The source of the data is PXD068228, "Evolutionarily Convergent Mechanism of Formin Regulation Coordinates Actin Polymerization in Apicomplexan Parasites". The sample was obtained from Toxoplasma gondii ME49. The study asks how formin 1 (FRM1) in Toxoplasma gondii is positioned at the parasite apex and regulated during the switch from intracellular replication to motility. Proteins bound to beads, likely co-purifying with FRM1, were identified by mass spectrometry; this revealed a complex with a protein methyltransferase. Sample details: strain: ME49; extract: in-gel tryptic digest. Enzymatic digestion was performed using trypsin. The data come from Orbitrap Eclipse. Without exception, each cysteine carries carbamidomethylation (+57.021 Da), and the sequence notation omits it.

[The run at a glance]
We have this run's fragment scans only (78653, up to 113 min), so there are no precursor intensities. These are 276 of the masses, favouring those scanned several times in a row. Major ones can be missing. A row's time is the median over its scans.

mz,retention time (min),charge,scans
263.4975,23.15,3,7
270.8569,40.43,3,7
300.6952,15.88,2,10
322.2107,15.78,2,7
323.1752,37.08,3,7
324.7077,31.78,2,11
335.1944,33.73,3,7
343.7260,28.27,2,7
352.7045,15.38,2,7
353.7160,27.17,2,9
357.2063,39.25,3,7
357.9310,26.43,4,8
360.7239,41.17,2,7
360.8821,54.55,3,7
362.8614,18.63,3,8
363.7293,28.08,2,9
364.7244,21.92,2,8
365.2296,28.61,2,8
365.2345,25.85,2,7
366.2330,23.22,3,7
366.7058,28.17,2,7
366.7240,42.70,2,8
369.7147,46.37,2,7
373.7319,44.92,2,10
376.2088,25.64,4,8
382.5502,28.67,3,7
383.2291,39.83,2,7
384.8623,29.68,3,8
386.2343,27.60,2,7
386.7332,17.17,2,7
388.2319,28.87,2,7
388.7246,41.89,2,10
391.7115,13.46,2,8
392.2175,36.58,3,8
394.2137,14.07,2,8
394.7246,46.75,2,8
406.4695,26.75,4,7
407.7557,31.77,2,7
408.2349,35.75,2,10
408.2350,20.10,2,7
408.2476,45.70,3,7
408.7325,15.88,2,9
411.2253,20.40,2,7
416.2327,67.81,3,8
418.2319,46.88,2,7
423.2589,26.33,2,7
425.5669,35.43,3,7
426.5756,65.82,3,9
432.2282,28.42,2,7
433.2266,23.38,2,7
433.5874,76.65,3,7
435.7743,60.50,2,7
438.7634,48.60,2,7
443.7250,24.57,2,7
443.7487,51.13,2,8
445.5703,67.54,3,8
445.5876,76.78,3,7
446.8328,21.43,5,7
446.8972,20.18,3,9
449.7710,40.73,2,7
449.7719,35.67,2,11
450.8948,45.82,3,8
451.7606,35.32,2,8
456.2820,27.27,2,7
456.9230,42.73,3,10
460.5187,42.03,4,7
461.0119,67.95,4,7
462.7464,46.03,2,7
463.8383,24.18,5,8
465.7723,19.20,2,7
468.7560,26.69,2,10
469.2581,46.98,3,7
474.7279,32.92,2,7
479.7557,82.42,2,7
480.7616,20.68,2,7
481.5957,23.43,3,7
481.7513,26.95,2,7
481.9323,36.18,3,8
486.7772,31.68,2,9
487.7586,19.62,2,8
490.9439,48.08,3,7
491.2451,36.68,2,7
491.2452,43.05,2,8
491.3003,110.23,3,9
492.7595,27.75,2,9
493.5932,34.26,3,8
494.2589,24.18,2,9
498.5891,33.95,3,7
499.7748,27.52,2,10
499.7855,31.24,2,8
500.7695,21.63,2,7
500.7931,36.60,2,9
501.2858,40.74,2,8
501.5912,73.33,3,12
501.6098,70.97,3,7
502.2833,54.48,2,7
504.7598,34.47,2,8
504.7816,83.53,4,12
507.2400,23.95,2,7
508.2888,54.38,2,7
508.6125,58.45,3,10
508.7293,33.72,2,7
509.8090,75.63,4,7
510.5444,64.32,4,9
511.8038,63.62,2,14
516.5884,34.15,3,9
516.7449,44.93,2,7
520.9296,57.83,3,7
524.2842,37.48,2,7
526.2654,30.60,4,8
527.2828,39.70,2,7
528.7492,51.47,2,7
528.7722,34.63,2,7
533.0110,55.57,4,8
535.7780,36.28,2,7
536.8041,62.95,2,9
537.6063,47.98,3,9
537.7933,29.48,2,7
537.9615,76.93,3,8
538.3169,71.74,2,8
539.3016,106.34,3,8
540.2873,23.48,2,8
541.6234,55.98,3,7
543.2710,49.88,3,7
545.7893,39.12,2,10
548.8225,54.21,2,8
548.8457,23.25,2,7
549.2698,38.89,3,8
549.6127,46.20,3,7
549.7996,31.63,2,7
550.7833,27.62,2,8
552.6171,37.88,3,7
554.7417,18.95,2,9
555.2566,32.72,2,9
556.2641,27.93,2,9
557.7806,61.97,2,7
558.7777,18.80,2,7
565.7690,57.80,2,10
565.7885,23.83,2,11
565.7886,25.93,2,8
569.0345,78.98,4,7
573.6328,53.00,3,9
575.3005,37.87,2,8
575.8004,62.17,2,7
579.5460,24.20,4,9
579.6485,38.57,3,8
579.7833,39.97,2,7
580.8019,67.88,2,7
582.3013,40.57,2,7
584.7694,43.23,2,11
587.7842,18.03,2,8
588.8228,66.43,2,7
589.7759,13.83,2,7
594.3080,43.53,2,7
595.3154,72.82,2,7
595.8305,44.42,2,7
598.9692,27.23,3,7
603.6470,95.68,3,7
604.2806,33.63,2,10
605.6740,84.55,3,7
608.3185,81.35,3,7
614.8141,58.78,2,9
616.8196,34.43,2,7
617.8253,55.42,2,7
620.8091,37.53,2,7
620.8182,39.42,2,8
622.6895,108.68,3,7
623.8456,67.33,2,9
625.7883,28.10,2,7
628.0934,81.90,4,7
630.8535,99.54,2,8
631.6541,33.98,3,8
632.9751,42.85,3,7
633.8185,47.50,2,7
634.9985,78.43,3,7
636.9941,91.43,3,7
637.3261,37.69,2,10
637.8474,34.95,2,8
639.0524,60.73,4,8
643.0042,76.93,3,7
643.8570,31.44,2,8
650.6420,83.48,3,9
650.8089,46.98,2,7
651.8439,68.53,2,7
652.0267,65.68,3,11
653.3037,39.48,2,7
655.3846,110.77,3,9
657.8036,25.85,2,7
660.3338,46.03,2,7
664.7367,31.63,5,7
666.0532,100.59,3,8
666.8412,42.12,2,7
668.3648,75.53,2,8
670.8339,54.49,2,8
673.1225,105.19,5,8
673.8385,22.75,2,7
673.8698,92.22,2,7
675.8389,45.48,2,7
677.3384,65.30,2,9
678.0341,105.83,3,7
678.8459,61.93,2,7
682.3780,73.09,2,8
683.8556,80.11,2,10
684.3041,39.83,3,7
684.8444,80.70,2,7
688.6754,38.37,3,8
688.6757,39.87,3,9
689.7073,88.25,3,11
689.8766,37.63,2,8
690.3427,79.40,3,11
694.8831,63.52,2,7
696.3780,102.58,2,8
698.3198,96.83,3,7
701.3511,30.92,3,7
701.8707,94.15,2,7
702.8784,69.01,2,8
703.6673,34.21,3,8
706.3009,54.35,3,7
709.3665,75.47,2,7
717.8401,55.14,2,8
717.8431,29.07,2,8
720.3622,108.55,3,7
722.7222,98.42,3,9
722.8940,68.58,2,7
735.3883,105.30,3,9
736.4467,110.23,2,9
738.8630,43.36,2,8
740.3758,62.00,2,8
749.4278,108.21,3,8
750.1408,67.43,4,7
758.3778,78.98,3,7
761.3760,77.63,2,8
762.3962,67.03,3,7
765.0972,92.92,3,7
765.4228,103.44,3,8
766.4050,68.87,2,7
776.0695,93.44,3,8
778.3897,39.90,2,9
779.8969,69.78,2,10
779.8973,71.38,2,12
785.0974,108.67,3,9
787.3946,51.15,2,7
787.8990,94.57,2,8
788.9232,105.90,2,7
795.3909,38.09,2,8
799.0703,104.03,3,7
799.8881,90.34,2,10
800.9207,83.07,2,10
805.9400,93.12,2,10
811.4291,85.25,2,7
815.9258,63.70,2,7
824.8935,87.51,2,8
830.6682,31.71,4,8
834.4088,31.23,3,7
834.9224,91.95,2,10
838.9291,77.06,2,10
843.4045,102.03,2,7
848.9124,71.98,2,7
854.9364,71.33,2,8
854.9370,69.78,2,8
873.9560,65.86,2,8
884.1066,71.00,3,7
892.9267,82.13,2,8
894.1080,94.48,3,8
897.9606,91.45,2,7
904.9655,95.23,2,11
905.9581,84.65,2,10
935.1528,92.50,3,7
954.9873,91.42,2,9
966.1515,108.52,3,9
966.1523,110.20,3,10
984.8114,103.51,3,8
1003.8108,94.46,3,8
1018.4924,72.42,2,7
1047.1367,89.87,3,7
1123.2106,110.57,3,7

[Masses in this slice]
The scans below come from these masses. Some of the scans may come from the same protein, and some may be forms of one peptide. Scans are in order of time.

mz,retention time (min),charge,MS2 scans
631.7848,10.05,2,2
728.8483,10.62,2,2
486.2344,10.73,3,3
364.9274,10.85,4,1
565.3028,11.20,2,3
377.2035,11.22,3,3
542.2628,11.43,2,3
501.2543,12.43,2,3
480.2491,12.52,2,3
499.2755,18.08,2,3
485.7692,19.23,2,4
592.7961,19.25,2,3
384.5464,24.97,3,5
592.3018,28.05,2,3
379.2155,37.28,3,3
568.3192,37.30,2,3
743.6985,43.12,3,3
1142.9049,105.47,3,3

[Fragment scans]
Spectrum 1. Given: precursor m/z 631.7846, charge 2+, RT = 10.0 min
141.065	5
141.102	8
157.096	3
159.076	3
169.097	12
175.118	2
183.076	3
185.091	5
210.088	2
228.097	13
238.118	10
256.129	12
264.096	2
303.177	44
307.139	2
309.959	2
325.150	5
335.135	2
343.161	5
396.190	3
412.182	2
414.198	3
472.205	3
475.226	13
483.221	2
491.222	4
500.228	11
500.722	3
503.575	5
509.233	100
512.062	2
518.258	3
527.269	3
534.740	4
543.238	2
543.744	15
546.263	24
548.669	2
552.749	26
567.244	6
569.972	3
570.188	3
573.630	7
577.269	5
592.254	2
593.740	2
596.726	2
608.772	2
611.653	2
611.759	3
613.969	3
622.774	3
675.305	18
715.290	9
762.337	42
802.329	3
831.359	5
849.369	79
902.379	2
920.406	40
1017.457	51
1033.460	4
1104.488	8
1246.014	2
Top candidate: GTSPASSEAGDQR
Confidence in the match: 99%
Fragment matches: y1 (175.118); y2 (303.177); y4 (475.226); y5 (546.263); y6 (675.305); y7 (762.337); y8 (849.369); y9 (920.406); y10 (1017.457); y10++ (509.233); y11 (1104.488); y11++ (552.749); b2 (159.076); b4 (343.161); b5 (414.198); y8-H2O (831.359); y10-H2O++ (500.228); y10-NH3++ (500.722); y11-H2O++ (543.744); b2-H2O (141.065); b3-H2O (228.097); b4-H2O (325.150); b5-H2O (396.190); b6-H2O (483.221); precursor-H2O++ (622.774); int(PA-CO) (141.102); int(SP-CO) (157.096); int(PA) (169.097); int(SP) (185.091); int(SPA-H2O) (238.118); int(SPA) (256.129); int(PASSE) (472.205); int(PASSEA) (543.238)

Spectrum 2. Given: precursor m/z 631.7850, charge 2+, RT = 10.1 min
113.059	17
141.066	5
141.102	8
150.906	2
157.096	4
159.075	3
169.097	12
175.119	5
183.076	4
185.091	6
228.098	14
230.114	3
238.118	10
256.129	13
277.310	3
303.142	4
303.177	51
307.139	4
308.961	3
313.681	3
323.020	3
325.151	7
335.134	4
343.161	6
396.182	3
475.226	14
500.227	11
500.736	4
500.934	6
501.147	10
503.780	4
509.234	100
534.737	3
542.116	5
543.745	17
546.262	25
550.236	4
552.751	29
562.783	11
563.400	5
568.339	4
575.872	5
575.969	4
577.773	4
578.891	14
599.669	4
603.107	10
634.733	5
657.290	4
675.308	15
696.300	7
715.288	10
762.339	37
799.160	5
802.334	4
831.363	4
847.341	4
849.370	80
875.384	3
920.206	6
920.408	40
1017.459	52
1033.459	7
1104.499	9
Same precursor as scan 1 and at about the same time. The peaks in common include scan 1's y6, y7, y8, y9, y10, y10++, y11 and y11++.
Top candidate: GTSPASSEAGDQR
Confidence in the match: 99%
Fragment matches: y1 (175.119); y2 (303.177); y4 (475.226); y5 (546.262); y6 (675.308); y7 (762.339); y8 (849.370); y9 (920.408); y10 (1017.459); y10++ (509.234); y11 (1104.499); y11++ (552.751); b2 (159.075); b4 (343.161); y6-H2O (657.290); y8-H2O (831.363); y10-H2O++ (500.227); y11-H2O++ (543.745); b2-H2O (141.066); b3-H2O (228.098); b4-H2O (325.151); int(PA-CO) (141.102); int(SP-CO) (157.096); int(PA) (169.097); int(SP) (185.091); int(SPA-H2O) (238.118); int(SPA) (256.129)

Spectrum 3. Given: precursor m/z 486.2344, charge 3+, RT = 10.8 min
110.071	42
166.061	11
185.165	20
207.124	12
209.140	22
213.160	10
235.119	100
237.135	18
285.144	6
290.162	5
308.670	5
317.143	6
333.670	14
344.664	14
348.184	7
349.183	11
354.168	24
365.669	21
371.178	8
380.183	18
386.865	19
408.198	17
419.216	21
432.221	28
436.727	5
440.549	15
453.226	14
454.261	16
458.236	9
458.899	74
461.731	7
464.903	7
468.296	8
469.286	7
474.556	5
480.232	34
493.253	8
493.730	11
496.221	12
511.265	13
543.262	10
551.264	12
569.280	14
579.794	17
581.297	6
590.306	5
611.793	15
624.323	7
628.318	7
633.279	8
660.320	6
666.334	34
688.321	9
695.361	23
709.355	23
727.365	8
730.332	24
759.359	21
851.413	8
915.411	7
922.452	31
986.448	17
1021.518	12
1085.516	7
Top candidate: HPHVAGQPHM[Oxidation]SSR
Confidence in the match: 99%
Fragment matches: y3 (349.183); y4 (496.221); y5 (633.279); y5++ (317.143); y6 (730.332); y6++ (365.669); y8 (915.411); y9 (986.448); y9++ (493.730); y10 (1085.516); y10++ (543.262); y11++ (611.793); y11+++ (408.198); y12++ (660.320); y12+++ (440.549); b2 (235.119); b7 (727.365); y4-CH4SO (432.221); y5-CH4SO (569.280); y5-CH4SO++ (285.144); y6-CH4SO (666.334); y6-CH4SO++ (333.670); y8-CH4SO (851.413); y9-CH4SO (922.452); y9-CH4SO++ (461.731); y10-CH4SO (1021.518); y10-CH4SO++ (511.265); y11-CH4SO++ (579.794); y12-CH4SO++ (628.318); b3-H2O (354.168); b6-H2O (581.297); b7-H2O (709.355); a2 (207.124); precursor-CH4SO+++ (464.903); precursor-H2O+++ (480.232); int(PHVAGQ) (590.306); imm. H (110.071)

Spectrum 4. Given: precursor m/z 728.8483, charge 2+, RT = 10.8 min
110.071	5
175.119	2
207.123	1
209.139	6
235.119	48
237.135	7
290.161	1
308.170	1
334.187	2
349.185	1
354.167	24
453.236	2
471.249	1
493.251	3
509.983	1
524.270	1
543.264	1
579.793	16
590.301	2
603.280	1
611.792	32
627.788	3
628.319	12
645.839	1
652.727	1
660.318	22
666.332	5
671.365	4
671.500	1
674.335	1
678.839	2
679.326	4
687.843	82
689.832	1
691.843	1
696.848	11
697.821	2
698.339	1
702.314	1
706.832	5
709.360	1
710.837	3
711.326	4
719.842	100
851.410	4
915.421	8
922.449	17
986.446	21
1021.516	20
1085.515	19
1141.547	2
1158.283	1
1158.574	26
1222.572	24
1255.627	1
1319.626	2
Same neutral mass as scan 3, in a different charge state and at about the same time. Recurring here: that scan's b2, y3, y9, y10, y10++, y11++ and y12++.
Top candidate: HPHVAGQPHM[Oxidation]SSR
Confidence in the match: 99%
Fragment matches: y1 (175.119); y3 (349.185); y9 (986.446); y10 (1085.515); y10++ (543.264); y11 (1222.572); y11++ (611.792); y12 (1319.626); y12++ (660.318); b2 (235.119); b4 (471.249); y6-CH4SO (666.332); y8-CH4SO (851.410); y9-CH4SO (922.449); y10-CH4SO (1021.516); y11-CH4SO (1158.574); y11-CH4SO++ (579.793); y11-NH3++ (603.280); y12-CH4SO (1255.627); y12-CH4SO++ (628.319); b3-H2O (354.167); b4-H2O (453.236); b5-H2O (524.270); b7-H2O (709.360); a2 (207.123); precursor-CH4SO++ (696.848); precursor-H2O++ (719.842); int(HV-CO) (209.139); int(HV) (237.135); int(HVA) (308.170); int(PHV) (334.187); int(PHVAGQ) (590.301); imm. H (110.071)

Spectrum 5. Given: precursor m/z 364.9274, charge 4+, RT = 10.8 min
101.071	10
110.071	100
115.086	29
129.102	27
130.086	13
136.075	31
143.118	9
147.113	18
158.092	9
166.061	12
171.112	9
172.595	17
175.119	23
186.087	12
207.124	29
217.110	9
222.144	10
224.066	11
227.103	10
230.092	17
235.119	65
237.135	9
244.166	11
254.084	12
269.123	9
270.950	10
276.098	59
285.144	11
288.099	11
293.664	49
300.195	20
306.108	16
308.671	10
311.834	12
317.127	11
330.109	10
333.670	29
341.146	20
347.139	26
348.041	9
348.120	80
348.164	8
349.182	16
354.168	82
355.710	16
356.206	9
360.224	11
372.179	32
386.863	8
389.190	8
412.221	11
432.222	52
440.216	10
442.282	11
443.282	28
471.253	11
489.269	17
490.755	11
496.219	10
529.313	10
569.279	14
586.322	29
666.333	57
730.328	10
The same neutral mass as scan 3, in a different charge state and at about the same time. Recurring here: scan 3's b2, y3, y4 and y6.
Top candidate: HPHVAGQPHM[Oxidation]SSR
Confidence in the match: 99%
Fragment matches: y1 (175.119); y3 (349.182); y4 (496.219); y6 (730.328); b2 (235.119); b3 (372.179); b4 (471.253); y1-NH3 (158.092); y4-CH4SO (432.222); y5-CH4SO (569.279); y6-CH4SO (666.333); b2-H2O (217.110); b3-H2O (354.168); a2 (207.124); imm. Q (101.071); imm. H (110.071)

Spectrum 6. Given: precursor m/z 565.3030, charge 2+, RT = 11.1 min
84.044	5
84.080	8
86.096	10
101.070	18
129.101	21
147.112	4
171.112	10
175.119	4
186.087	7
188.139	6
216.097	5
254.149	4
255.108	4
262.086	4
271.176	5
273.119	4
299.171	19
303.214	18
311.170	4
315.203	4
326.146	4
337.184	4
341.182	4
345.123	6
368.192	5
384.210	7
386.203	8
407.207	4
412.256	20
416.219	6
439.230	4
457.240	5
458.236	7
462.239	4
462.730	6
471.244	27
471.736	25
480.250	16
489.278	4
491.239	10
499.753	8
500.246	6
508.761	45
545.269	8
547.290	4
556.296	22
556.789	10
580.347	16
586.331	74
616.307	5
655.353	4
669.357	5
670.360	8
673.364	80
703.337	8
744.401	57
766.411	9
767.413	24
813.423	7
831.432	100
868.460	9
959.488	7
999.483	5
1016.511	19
Top candidate: LGQSASPADRK
Confidence in the match: 99%
Fragment matches: y1 (147.112); y2 (303.214); y4 (489.278); y5 (586.331); y6 (673.364); y6++ (337.184); y7 (744.401); y8 (831.432); y8++ (416.219); y9 (959.488); y9++ (480.250); y10 (1016.511); y10++ (508.761); b2 (171.112); b3 (299.171); b4 (386.203); b5 (457.240); y1-H2O (129.101); y6-H2O (655.353); y8-H2O (813.423); y9-H2O++ (471.244); y9-NH3++ (471.736); y10-NH3 (999.483); y10-H2O++ (499.753); y10-NH3++ (500.246); b4-H2O (368.192); b5-H2O (439.230); a3 (271.176); precursor-H2O++ (556.296); precursor-NH3++ (556.789); int(GQ) (186.087); int(QS) (216.097); int(GQS-H2O) (255.108); int(GQS) (273.119); imm. Q-NH3 (84.044); imm. K-NH3 (84.080); imm. L/I (86.096); imm. Q (101.070)

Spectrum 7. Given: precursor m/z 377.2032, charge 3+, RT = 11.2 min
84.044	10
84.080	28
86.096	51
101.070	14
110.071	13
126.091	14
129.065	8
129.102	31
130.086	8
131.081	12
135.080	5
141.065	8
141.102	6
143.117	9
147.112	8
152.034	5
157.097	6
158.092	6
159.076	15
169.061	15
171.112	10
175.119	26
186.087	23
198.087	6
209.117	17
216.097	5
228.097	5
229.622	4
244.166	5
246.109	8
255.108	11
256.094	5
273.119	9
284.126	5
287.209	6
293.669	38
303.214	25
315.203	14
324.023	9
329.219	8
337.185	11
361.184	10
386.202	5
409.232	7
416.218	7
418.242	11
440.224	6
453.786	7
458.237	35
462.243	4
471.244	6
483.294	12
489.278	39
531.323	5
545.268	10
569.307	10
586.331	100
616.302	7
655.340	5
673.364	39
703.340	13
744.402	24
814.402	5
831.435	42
The same neutral mass as scan 6, in a different charge state and at about the same time. Recurring here: that scan's y2, y4, y5, y6, y6++, y7, y8 and y8++.
Top candidate: LGQSASPADRK
Confidence in the match: 99%
Fragment matches: y1 (147.112); y2 (303.214); y3 (418.242); y4 (489.278); y5 (586.331); y5++ (293.669); y6 (673.364); y6++ (337.185); y7 (744.402); y8 (831.435); y8++ (416.218); b2 (171.112); b4 (386.202); y1-H2O (129.102); y1-NH3 (130.086); y5-NH3 (569.307); y6-H2O (655.340); y8-NH3 (814.402); y9-H2O++ (471.244); a2 (143.117); int(SA-CO) (131.081); int(SA-H2O) (141.065); int(GQ-CO) (158.092); int(SA) (159.076); int(GQ) (186.087); int(QS-H2O) (198.087); int(QS) (216.097); int(SAS-H2O) (228.097); int(SAS) (246.109); int(GQS-H2O) (255.108); int(GQS) (273.119); int(PAD) (284.126); int(PADR) (440.224); imm. Q-NH3 (84.044); imm. K-NH3 (84.080); imm. L/I (86.096); imm. Q (101.070)

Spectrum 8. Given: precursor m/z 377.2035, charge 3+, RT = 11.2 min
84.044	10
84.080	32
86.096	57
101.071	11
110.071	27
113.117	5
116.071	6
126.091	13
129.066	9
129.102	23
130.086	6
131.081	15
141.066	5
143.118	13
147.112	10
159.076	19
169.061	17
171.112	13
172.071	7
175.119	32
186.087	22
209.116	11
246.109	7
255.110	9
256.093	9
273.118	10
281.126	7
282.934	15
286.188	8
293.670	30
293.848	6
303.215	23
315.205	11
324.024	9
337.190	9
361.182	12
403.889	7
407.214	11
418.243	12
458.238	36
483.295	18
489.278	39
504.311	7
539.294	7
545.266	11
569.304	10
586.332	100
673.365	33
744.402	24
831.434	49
Same precursor as scan 7 and at about the same time. Shared peaks include that scan's y3, y4, y5, y5++, y6, y6++, y7 and y8.
Top candidate: LGQSASPADRK
Confidence in the match: 99%
Fragment matches: y1 (147.112); y2 (303.215); y3 (418.243); y4 (489.278); y5 (586.332); y5++ (293.670); y6 (673.365); y6++ (337.190); y7 (744.402); y8 (831.434); b2 (171.112); y1-H2O (129.102); y1-NH3 (130.086); y2-NH3 (286.188); y5-NH3 (569.304); y8-H2O++ (407.214); a2 (143.118); int(SA-CO) (131.081); int(SA-H2O) (141.066); int(SA) (159.076); int(GQ) (186.087); int(SAS) (246.109); int(GQS-H2O) (255.110); int(GQS) (273.118); imm. Q-NH3 (84.044); imm. K-NH3 (84.080); imm. L/I (86.096); imm. Q (101.071)

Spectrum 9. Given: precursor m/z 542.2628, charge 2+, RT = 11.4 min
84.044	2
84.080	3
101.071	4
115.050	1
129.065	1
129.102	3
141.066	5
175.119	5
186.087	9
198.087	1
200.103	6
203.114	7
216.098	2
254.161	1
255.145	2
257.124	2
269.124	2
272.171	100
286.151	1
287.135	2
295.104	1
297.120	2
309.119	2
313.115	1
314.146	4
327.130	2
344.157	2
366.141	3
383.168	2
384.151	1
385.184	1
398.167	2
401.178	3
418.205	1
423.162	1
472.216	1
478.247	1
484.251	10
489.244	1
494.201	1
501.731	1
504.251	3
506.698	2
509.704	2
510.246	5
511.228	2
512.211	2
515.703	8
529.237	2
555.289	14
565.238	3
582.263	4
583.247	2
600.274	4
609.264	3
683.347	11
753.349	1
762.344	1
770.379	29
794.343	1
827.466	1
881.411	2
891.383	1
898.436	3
Top candidate: GGAQSQAPDPR
Confidence in the match: 99%
Fragment matches: y1 (175.119); y2 (272.171); y4 (484.251); y5 (555.289); y6 (683.347); y7 (770.379); y8 (898.436); b2 (115.050); b3 (186.087); b4 (314.146); b5 (401.178); b6 (529.237); b7 (600.274); y2-H2O (254.161); y2-NH3 (255.145); y7-NH3 (753.349); y8-NH3 (881.411); b4-NH3 (297.120); b5-H2O (383.168); b5-NH3 (384.151); b6-H2O (511.228); b6-NH3 (512.211); b7-H2O (582.263); b7-NH3 (583.247); b9-H2O (794.343); a4 (286.151); int(GA) (129.065); int(QS-H2O) (198.087); int(AQ) (200.103); int(QS) (216.098); int(GAQ) (257.124); int(AQS-H2O) (269.124); int(AQS) (287.135); int(QSQ) (344.157); imm. Q-NH3 (84.044); imm. Q (101.071)

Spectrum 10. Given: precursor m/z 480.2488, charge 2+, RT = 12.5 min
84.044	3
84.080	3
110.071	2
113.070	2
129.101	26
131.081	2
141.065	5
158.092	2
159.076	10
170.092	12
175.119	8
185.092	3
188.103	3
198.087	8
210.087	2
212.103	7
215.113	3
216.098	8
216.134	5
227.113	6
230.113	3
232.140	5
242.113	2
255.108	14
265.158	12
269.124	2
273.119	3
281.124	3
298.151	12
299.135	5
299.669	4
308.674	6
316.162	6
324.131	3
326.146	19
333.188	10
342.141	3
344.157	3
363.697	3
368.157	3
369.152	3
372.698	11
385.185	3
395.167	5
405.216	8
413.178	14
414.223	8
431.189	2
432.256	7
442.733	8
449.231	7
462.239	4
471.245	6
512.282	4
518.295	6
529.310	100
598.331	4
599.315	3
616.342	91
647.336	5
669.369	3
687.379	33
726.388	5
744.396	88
Top candidate: GGTGASPVTGR
Confidence in the match: 99%
Fragment matches: y1 (175.119); y2 (232.140); y3 (333.188); y4 (432.256); y5 (529.310); y5++ (265.158); y6 (616.342); y6++ (308.674); y7 (687.379); y8 (744.396); b3 (216.098); b4 (273.119); b5 (344.157); b6 (431.189); y1-NH3 (158.092); y2-NH3 (215.113); y3-NH3 (316.162); y5-NH3 (512.282); y6-H2O (598.331); y6-NH3 (599.315); y6-H2O++ (299.669); y7-H2O (669.369); y8-H2O (726.388); y8-H2O++ (363.697); y9-H2O++ (414.223); y10-H2O++ (442.733); b3-H2O (198.087); b4-H2O (255.108); b5-H2O (326.146); b6-H2O (413.178); a3 (188.103); precursor-H2O++ (471.245); int(GT-CO) (131.081); int(GT-H2O) (141.065); int(GT) (159.076); int(SP) (185.092); int(TGA-H2O) (212.103); int(TGA) (230.113)

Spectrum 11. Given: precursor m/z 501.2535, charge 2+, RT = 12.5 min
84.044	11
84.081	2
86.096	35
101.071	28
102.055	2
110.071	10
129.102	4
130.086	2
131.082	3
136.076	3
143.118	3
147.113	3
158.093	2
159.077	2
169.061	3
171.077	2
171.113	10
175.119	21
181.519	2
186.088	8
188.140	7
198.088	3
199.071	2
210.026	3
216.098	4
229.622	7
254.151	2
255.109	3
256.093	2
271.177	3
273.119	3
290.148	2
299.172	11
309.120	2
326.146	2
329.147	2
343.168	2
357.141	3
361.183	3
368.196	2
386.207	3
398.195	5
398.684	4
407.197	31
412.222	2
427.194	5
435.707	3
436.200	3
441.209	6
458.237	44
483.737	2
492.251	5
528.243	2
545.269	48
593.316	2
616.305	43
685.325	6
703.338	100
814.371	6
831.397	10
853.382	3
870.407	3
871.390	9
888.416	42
Against scan 7, this peptide measures about 128.10 Da lighter. Recurring here: that scan's b2 and b4. Moved by the same mass: that scan's y2 to 175.119 (y1 here), y3 to 290.148 (y2 here), y4 to 361.183 (y3 here), y5 to 458.237 (y4 here), y6 to 545.269 (y5 here).
Top candidate: LGQSASPADR
Confidence in the match: 99%
Fragment matches: y1 (175.119); y2 (290.148); y3 (361.183); y4 (458.237); y5 (545.269); y6 (616.305); y7 (703.338); y8 (831.397); y9 (888.416); b2 (171.113); b3 (299.172); b4 (386.207); y1-NH3 (158.093); y2-NH3 (273.119); y4-NH3 (441.209); y5-NH3 (528.243); y7-H2O (685.325); y8-NH3 (814.371); y8-H2O++ (407.197); y9-H2O (870.407); y9-NH3 (871.390); y9-H2O++ (435.707); y9-NH3++ (436.200); b4-H2O (368.196); a2 (143.118); a3 (271.177); precursor-H2O++ (492.251); int(SA-CO) (131.082); int(SA) (159.077); int(GQ) (186.088); int(QS-H2O) (198.088); int(QS) (216.098); imm. Q-NH3 (84.044); imm. L/I (86.096); imm. Q (101.071)

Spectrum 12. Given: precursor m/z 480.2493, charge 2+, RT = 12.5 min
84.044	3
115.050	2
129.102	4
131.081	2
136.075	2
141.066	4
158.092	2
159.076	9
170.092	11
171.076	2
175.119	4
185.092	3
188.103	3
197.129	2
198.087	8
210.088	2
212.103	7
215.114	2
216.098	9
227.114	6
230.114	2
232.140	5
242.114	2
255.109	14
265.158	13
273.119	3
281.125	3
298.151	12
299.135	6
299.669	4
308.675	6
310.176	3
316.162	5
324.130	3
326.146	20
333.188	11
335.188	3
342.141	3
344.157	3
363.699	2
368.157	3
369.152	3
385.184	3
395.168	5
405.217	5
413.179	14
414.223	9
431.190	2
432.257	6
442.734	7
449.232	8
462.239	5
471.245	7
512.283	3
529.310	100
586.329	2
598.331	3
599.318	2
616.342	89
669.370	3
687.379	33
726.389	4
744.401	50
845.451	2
The same precursor as scan 10 and at about the same time. The peaks in common include that scan's y3, y4, y5, y5++, y6, y6++, y7 and y8.
Top candidate: GGTGASPVTGR
Confidence in the match: 99%
Fragment matches: y1 (175.119); y2 (232.140); y3 (333.188); y4 (432.257); y5 (529.310); y5++ (265.158); y6 (616.342); y6++ (308.675); y7 (687.379); y8 (744.401); y9 (845.451); b2 (115.050); b3 (216.098); b4 (273.119); b5 (344.157); b6 (431.190); y1-NH3 (158.092); y2-NH3 (215.114); y3-NH3 (316.162); y5-NH3 (512.283); y6-H2O (598.331); y6-NH3 (599.318); y6-H2O++ (299.669); y7-H2O (669.370); y7-H2O++ (335.188); y8-H2O (726.389); y8-H2O++ (363.699); y9-H2O++ (414.223); y10-H2O++ (442.734); b3-H2O (198.087); b4-H2O (255.109); b5-H2O (326.146); b6-H2O (413.179); a3 (188.103); precursor-H2O++ (471.245); int(GT-CO) (131.081); int(GT-H2O) (141.066); int(GT) (159.076); int(SP) (185.092); int(PV) (197.129); int(TGA-H2O) (212.103); int(TGA) (230.114)

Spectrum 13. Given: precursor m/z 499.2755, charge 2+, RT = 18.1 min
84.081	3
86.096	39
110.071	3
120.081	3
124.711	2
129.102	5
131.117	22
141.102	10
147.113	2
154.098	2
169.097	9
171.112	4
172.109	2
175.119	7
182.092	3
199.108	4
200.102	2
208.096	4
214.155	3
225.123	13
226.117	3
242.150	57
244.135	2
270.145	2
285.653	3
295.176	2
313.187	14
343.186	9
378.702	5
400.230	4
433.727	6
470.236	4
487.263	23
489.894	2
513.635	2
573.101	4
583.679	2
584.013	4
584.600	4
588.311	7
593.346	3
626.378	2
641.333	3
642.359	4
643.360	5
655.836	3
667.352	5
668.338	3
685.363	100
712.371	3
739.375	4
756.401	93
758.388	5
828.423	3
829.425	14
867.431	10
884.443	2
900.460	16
Top candidate: LQAPTPSQR
Confidence in the match: 99%
Fragment matches: y1 (175.119); y4 (487.263); y4++ (244.135); y5 (588.311); y6 (685.363); y6++ (343.186); y7 (756.401); y7++ (378.702); b2 (242.150); b3 (313.187); y4-NH3 (470.236); y5-H2O++ (285.653); y6-H2O (667.352); y6-NH3 (668.338); y7-NH3 (739.375); y8-NH3 (867.431); y8-H2O++ (433.727); b2-NH3 (225.123); b3-H2O (295.176); a2 (214.155); int(AP-CO) (141.102); int(AP) (169.097); int(PT-CO) (171.112); int(QA-CO) (172.109); int(PT) (199.108); int(QA) (200.102); int(APT) (270.145); imm. L/I (86.096)

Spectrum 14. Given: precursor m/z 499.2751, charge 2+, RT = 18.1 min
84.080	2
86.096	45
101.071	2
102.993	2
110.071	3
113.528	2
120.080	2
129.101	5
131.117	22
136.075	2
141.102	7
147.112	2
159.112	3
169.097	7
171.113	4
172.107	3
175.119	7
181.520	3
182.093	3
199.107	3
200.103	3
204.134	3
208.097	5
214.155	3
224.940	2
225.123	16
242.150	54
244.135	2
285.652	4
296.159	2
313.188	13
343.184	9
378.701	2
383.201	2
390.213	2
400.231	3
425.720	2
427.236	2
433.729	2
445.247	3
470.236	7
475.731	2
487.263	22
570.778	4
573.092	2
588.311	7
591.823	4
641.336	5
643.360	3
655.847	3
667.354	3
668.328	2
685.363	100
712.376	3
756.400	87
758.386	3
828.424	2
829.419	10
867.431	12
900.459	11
The same precursor as scan 13 and at about the same time. Recurring here: that scan's y1, y4, y4++, y5, y6, y6++, y7 and y7++.
Top candidate: LQAPTPSQR
Confidence in the match: 99%
Fragment matches: y1 (175.119); y3 (390.213); y4 (487.263); y4++ (244.135); y5 (588.311); y6 (685.363); y6++ (343.184); y7 (756.400); y7++ (378.701); b2 (242.150); b3 (313.188); y4-NH3 (470.236); y5-H2O++ (285.652); y6-H2O (667.354); y8-NH3 (867.431); y8-H2O++ (433.729); b2-NH3 (225.123); b3-NH3 (296.159); a2 (214.155); int(AP-CO) (141.102); int(AP) (169.097); int(PT-CO) (171.113); int(QA-CO) (172.107); int(PT) (199.107); int(QA) (200.103); imm. L/I (86.096); imm. Q (101.071)

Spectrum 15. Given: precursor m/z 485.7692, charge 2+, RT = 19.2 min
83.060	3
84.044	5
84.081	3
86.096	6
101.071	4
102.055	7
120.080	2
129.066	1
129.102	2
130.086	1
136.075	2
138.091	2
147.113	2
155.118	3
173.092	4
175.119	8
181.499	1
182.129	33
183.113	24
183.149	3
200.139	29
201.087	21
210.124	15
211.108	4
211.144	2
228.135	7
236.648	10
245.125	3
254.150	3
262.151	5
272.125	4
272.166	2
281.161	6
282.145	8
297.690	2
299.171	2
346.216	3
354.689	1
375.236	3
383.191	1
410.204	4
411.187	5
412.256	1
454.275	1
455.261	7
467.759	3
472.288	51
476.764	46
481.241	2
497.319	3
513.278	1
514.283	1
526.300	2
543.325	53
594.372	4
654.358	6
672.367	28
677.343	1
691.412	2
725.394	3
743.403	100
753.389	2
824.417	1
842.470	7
Top candidate: QVAEAPISR
Confidence in the match: 99%
Fragment matches: y1 (175.119); y2 (262.151); y3 (375.236); y4 (472.288); y4++ (236.648); y5 (543.325); y5++ (272.166); y6 (672.367); y7 (743.403); y8 (842.470); b2 (228.135); b3 (299.171); y2-NH3 (245.125); y4-H2O (454.275); y4-NH3 (455.261); y5-NH3 (526.300); y6-H2O (654.358); y7-H2O (725.394); b2-H2O (210.124); b2-NH3 (211.108); b3-H2O (281.161); b3-NH3 (282.145); b4-H2O (410.204); b4-NH3 (411.187); b5-H2O (481.241); a1 (101.071); a2 (200.139); precursor-H2O++ (476.764); int(AE-CO) (173.092); int(PI-CO) (183.149); int(AE) (201.087); int(PI) (211.144); int(AEA) (272.125); imm. E-H2O (84.044); imm. L/I (86.096); imm. E (102.055)

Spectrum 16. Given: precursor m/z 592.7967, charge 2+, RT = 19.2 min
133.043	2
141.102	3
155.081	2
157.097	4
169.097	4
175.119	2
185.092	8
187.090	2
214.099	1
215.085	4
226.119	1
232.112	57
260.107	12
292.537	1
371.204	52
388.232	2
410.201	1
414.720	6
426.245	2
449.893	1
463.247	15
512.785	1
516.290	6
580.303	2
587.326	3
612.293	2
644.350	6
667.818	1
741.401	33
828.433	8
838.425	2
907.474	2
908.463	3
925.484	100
Top candidate: CVPSPGAGAAAAR
Confidence in the match: 99%
Fragment matches: y1 (175.119); y4 (388.232); y6 (516.290); y7 (587.326); y8 (644.350); y9 (741.401); y9++ (371.204); y10 (828.433); y10++ (414.720); y11 (925.484); y11++ (463.247); y12++ (512.785); b2 (260.107); y11-H2O (907.474); y11-NH3 (908.463); a1 (133.043); a2 (232.112); int(PG) (155.081); int(PS-CO) (157.097); int(PS) (185.092); int(PGA) (226.119); int(PSPGA) (410.201)

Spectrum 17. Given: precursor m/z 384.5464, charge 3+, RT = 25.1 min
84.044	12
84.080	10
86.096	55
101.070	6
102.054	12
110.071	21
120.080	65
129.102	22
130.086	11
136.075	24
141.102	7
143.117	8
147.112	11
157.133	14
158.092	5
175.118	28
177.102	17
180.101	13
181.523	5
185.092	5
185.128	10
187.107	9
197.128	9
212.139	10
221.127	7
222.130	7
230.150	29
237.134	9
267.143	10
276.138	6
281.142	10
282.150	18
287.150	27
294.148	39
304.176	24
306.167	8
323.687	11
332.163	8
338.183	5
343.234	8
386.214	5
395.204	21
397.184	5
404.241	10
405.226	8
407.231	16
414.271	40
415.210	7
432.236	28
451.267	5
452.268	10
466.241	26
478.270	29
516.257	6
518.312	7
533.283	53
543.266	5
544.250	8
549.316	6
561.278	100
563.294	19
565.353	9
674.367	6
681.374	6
Top candidate: FRQEIAIM[Oxidation]K
Confidence in the match: 99%
Fragment matches: y1 (147.112); y2 (294.148); y3 (407.231); y4 (478.270); b2 (304.176); b3 (432.236); b4 (561.278); b4++ (281.142); b5 (674.367); y1-H2O (129.102); y1-NH3 (130.086); y2-CH4SO (230.150); y2-H2O (276.138); y3-CH4SO (343.234); y4-CH4SO (414.271); b2-NH3 (287.150); b3-NH3 (415.210); b4-H2O (543.266); b4-NH3 (544.250); a3 (404.241); a4 (533.283); int(IA-CO) (157.133); int(IA) (185.128); int(AIM[Oxidation]) (332.163); imm. E-H2O (84.044); imm. K-NH3 (84.080); imm. L/I (86.096); imm. Q (101.070); imm. E (102.054); imm. F (120.080)

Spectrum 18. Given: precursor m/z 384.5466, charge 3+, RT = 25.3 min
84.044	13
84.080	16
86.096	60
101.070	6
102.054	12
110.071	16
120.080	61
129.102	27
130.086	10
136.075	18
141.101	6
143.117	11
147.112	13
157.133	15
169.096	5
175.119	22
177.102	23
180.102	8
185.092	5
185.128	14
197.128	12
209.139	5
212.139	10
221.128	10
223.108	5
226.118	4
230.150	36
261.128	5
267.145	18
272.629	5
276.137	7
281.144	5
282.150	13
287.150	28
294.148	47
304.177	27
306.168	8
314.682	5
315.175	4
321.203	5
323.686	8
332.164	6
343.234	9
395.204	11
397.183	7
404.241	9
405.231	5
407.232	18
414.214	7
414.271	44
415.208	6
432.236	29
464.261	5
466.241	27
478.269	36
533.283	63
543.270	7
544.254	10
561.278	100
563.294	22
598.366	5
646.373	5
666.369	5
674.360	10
Same precursor as scan 17 and at about the same time. Shared peaks include scan 17's b3, b4, b4++, b5, y1, y2, y3 and y4.
Top candidate: FRQEIAIM[Oxidation]K
Confidence in the match: 99%
Fragment matches: y1 (147.112); y2 (294.148); y3 (407.232); y4 (478.269); b2 (304.177); b3 (432.236); b4 (561.278); b4++ (281.144); b5 (674.360); y1-H2O (129.102); y1-NH3 (130.086); y2-CH4SO (230.150); y2-H2O (276.137); y3-CH4SO (343.234); y4-CH4SO (414.271); b2-NH3 (287.150); b3-NH3 (415.208); b4-H2O (543.270); b4-NH3 (544.254); b4-NH3++ (272.629); a3 (404.241); a4 (533.283); int(IA-CO) (157.133); int(IA) (185.128); int(IM[Oxidation]) (261.128); int(AIM[Oxidation]) (332.164); imm. E-H2O (84.044); imm. K-NH3 (84.080); imm. L/I (86.096); imm. Q (101.070); imm. E (102.054); imm. F (120.080)

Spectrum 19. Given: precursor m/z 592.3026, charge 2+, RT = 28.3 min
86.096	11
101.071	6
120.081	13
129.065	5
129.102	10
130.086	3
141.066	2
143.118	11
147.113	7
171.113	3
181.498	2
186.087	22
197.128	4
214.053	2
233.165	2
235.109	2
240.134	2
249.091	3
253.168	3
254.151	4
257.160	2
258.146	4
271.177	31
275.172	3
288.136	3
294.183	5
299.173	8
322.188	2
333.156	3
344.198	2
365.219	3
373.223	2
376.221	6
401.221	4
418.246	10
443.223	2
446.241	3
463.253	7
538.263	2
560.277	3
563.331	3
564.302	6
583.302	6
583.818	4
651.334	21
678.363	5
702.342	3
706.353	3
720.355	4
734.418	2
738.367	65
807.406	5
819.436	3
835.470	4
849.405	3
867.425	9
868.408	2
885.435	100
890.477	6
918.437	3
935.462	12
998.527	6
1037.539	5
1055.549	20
Top candidate: GAGLFSSTSTQK
Confidence in the match: 99%
Fragment matches: y1 (147.113); y2 (275.172); y3 (376.221); y4 (463.253); y5 (564.302); y6 (651.334); y7 (738.367); y8 (885.435); y8++ (443.223); y9 (998.527); y10 (1055.549); b2 (129.065); b3 (186.087); b4 (299.173); b5 (446.241); y1-H2O (129.102); y1-NH3 (130.086); y2-H2O (257.160); y2-NH3 (258.146); y7-H2O (720.355); y8-H2O (867.425); y8-NH3 (868.408); y10-H2O (1037.539); a2 (101.071); a4 (271.177); a5 (418.246); precursor-H2O++ (583.302); int(GL-CO) (143.118); int(GL) (171.113); int(FS) (235.109); imm. L/I (86.096); imm. F (120.081)

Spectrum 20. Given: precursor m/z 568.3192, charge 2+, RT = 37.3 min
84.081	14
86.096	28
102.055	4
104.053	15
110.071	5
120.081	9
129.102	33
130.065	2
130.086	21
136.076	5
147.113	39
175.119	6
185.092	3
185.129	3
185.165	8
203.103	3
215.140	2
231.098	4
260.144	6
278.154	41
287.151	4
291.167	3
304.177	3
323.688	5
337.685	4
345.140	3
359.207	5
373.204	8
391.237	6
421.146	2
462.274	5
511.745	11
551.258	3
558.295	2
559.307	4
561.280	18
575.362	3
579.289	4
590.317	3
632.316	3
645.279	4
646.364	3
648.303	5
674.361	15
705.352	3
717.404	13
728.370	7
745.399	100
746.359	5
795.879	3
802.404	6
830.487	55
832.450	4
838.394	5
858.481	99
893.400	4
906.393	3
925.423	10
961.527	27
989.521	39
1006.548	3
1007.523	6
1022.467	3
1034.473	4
Against scan 17, this peptide measures about 15.99 Da lighter. Shared peaks include that scan's b2, b4, b5 and y1. Shifted by that mass: that scan's y2 to 278.154, y3 to 391.237, y4 to 462.274.
Top candidate: FRQEIAIMK
Confidence in the match: 99%
Fragment matches: y1 (147.113); y2 (278.154); y3 (391.237); y4 (462.274); y5 (575.362); b2 (304.177); b4 (561.280); b5 (674.361); b5++ (337.685); b6 (745.399); b6++ (373.204); b7 (858.481); b8 (989.521); y1-H2O (129.102); y1-NH3 (130.086); y2-H2O (260.144); b2-NH3 (287.151); b6-NH3 (728.370); a5 (646.364); a6 (717.404); a7 (830.487); a8 (961.527); int(IA) (185.129); imm. K-NH3 (84.081); imm. L/I (86.096); imm. E (102.055); imm. M (104.053); imm. F (120.081)

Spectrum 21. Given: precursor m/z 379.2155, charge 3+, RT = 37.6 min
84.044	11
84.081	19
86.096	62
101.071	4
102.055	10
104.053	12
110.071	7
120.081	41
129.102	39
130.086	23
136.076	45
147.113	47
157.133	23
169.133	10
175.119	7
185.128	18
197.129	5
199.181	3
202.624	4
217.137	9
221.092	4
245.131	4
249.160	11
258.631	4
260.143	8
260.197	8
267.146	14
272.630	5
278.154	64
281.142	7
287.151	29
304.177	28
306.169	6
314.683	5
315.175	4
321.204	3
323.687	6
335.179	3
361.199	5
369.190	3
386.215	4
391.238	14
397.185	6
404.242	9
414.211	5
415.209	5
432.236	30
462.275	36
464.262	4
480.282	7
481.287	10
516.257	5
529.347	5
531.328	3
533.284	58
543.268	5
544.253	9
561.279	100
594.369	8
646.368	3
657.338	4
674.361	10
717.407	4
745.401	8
The same neutral mass as scan 20, in a different charge state and at about the same time. The peaks in common include that scan's b2, b4, b5, b6, y1, y2, y3 and y4.
Top candidate: FRQEIAIMK
Confidence in the match: 99%
Fragment matches: y1 (147.113); y2 (278.154); y3 (391.238); y4 (462.275); b2 (304.177); b3 (432.236); b4 (561.279); b4++ (281.142); b5 (674.361); b6 (745.401); y1-H2O (129.102); y1-NH3 (130.086); y2-H2O (260.143); b2-NH3 (287.151); b3-NH3 (415.209); b4-H2O (543.268); b4-NH3 (544.253); b4-NH3++ (272.630); b5-NH3 (657.338); a3 (404.242); a4 (533.284); a5 (646.368); a6 (717.407); int(IA-CO) (157.133); int(IA) (185.128); int(IM-CO) (217.137); int(IM) (245.131); int(RQE) (414.211); imm. E-H2O (84.044); imm. K-NH3 (84.081); imm. L/I (86.096); imm. Q (101.071); imm. E (102.055); imm. M (104.053); imm. F (120.081)

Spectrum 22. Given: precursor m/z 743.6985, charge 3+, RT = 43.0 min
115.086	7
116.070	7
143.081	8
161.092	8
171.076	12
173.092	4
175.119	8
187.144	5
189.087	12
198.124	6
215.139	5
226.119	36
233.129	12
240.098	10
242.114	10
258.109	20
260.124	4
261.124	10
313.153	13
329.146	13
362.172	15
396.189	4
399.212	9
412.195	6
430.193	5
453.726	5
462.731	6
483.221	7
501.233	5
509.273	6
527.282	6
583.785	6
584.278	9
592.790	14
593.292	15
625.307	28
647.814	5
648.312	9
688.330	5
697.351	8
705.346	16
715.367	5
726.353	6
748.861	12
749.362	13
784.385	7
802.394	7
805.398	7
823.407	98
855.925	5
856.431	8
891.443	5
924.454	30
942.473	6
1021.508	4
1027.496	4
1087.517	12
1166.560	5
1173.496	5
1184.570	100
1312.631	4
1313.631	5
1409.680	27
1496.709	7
Top candidate: STSATATLSPQPYTPTPESHR
Confidence in the match: 99%
Fragment matches: y1 (175.119); y3 (399.212); y5 (625.307); y5++ (313.153); y6 (726.353); y7 (823.407); y8 (924.454); y8++ (462.731); y9 (1087.517); y10 (1184.570); y10++ (592.790); y11 (1312.631); y12 (1409.680); y12++ (705.346); y13 (1496.709); y13++ (748.861); y14++ (805.398); y15++ (855.925); y16++ (891.443); b2 (189.087); y8-H2O++ (453.726); y10-H2O (1166.560); y10-H2O++ (583.785); y10-NH3++ (584.278); y11-H2O++ (647.814); b2-H2O (171.076); b3-H2O (258.109); b4-H2O (329.146); b5-H2O (430.193); b6-H2O (501.233); b8-H2O (715.367); b9-H2O (802.394); b11-H2O (1027.496); a2 (161.092); int(AT) (173.092); int(TL-CO) (187.144); int(PQ-CO) (198.124); int(TL) (215.139); int(PQ) (226.119); int(PY-CO) (233.129); int(TSA-H2O) (242.114); int(TSA) (260.124); int(PY) (261.124); int(PYT) (362.172); y10++ 13C (593.292); y13++ 13C (749.362); y15++ 13C (856.431); y11 13C (1313.631)

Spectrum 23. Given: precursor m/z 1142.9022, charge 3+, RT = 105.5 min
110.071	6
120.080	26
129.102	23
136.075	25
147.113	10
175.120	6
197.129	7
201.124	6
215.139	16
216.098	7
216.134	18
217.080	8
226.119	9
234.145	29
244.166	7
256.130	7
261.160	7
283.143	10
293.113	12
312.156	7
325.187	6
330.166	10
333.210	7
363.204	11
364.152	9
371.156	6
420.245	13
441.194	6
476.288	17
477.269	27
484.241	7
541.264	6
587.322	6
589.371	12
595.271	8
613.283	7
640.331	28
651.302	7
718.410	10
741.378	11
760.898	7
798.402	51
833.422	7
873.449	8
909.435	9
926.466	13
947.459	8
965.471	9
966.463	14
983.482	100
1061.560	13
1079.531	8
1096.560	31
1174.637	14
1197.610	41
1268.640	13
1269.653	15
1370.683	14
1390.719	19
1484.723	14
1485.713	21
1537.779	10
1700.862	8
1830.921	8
Top candidate: SKFILENTGALTDFYEIDTATLGQGTYGSVSK
Confidence in the match: 99%
Fragment matches: y1 (147.113); y2 (234.145); y3 (333.210); y4 (420.245); y5 (477.269); y6 (640.331); y7 (741.378); y8 (798.402); y9 (926.466); y10 (983.482); y11 (1096.560); y12 (1197.610); y13 (1268.640); y15 (1484.723); b2 (216.134); b3 (363.204); b4 (476.288); b5 (589.371); b6 (718.410); b10 (1061.560); b11 (1174.637); b13 (1390.719); b14 (1537.779); b15 (1700.862); y1-H2O (129.102); y6-NH3++ (312.156); y9-NH3 (909.435); y10-H2O (965.471); y10-NH3 (966.463); y11-NH3 (1079.531); int(LT-H2O) (197.129); int(LT) (215.139); int(NT) (216.098); int(TD) (217.080); int(FI) (261.160); int(YE) (293.113); int(LTD) (330.166); int(TDF) (364.152); imm. F (120.080); imm. Y (136.075); y13 13C (1269.653)

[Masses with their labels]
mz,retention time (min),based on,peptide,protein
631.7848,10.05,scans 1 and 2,GTSPASSEAGDQR,CDPK2A
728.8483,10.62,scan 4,HPHVAGQPHM[Oxidation]SSR,CDPK2A
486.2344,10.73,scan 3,HPHVAGQPHM[Oxidation]SSR,CDPK2A
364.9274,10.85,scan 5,HPHVAGQPHM[Oxidation]SSR,CDPK2A
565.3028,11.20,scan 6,LGQSASPADRK,CDPK2A
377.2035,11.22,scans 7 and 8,LGQSASPADRK,CDPK2A
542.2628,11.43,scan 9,GGAQSQAPDPR,CDPK2A
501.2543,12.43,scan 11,LGQSASPADR,CDPK2A
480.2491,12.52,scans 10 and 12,GGTGASPVTGR,CDPK2A
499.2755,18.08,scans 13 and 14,LQAPTPSQR,CDPK2A
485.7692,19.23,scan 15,QVAEAPISR,CDPK2A
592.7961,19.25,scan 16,CVPSPGAGAAAAR,CDPK2A
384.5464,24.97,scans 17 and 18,FRQEIAIM[Oxidation]K,CDPK2A
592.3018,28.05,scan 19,GAGLFSSTSTQK,CDPK2A
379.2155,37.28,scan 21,FRQEIAIMK,CDPK2A
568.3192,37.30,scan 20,FRQEIAIMK,CDPK2A
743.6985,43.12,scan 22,STSATATLSPQPYTPTPESHR,CDPK2A
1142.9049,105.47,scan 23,SKFILENTGALTDFYEIDTATLGQGTYGSVSK,CDPK2A

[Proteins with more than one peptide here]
- Scans 1, 2, 3, 4, 5, 6, 7, 8, 9, 10, 11, 12, 13, 14, 15, 16, 17, 18, 19, 20, 21, 22 and 23: 13 peptides of Calcium-dependent protein kinase 1 (CDPK2A, S8F5F3). These scans cover residues 68-78, 91-101, 106-140, 154-165, 174-205, 215-227, 244-252, 261-292 and 318-326 of its 786 residues.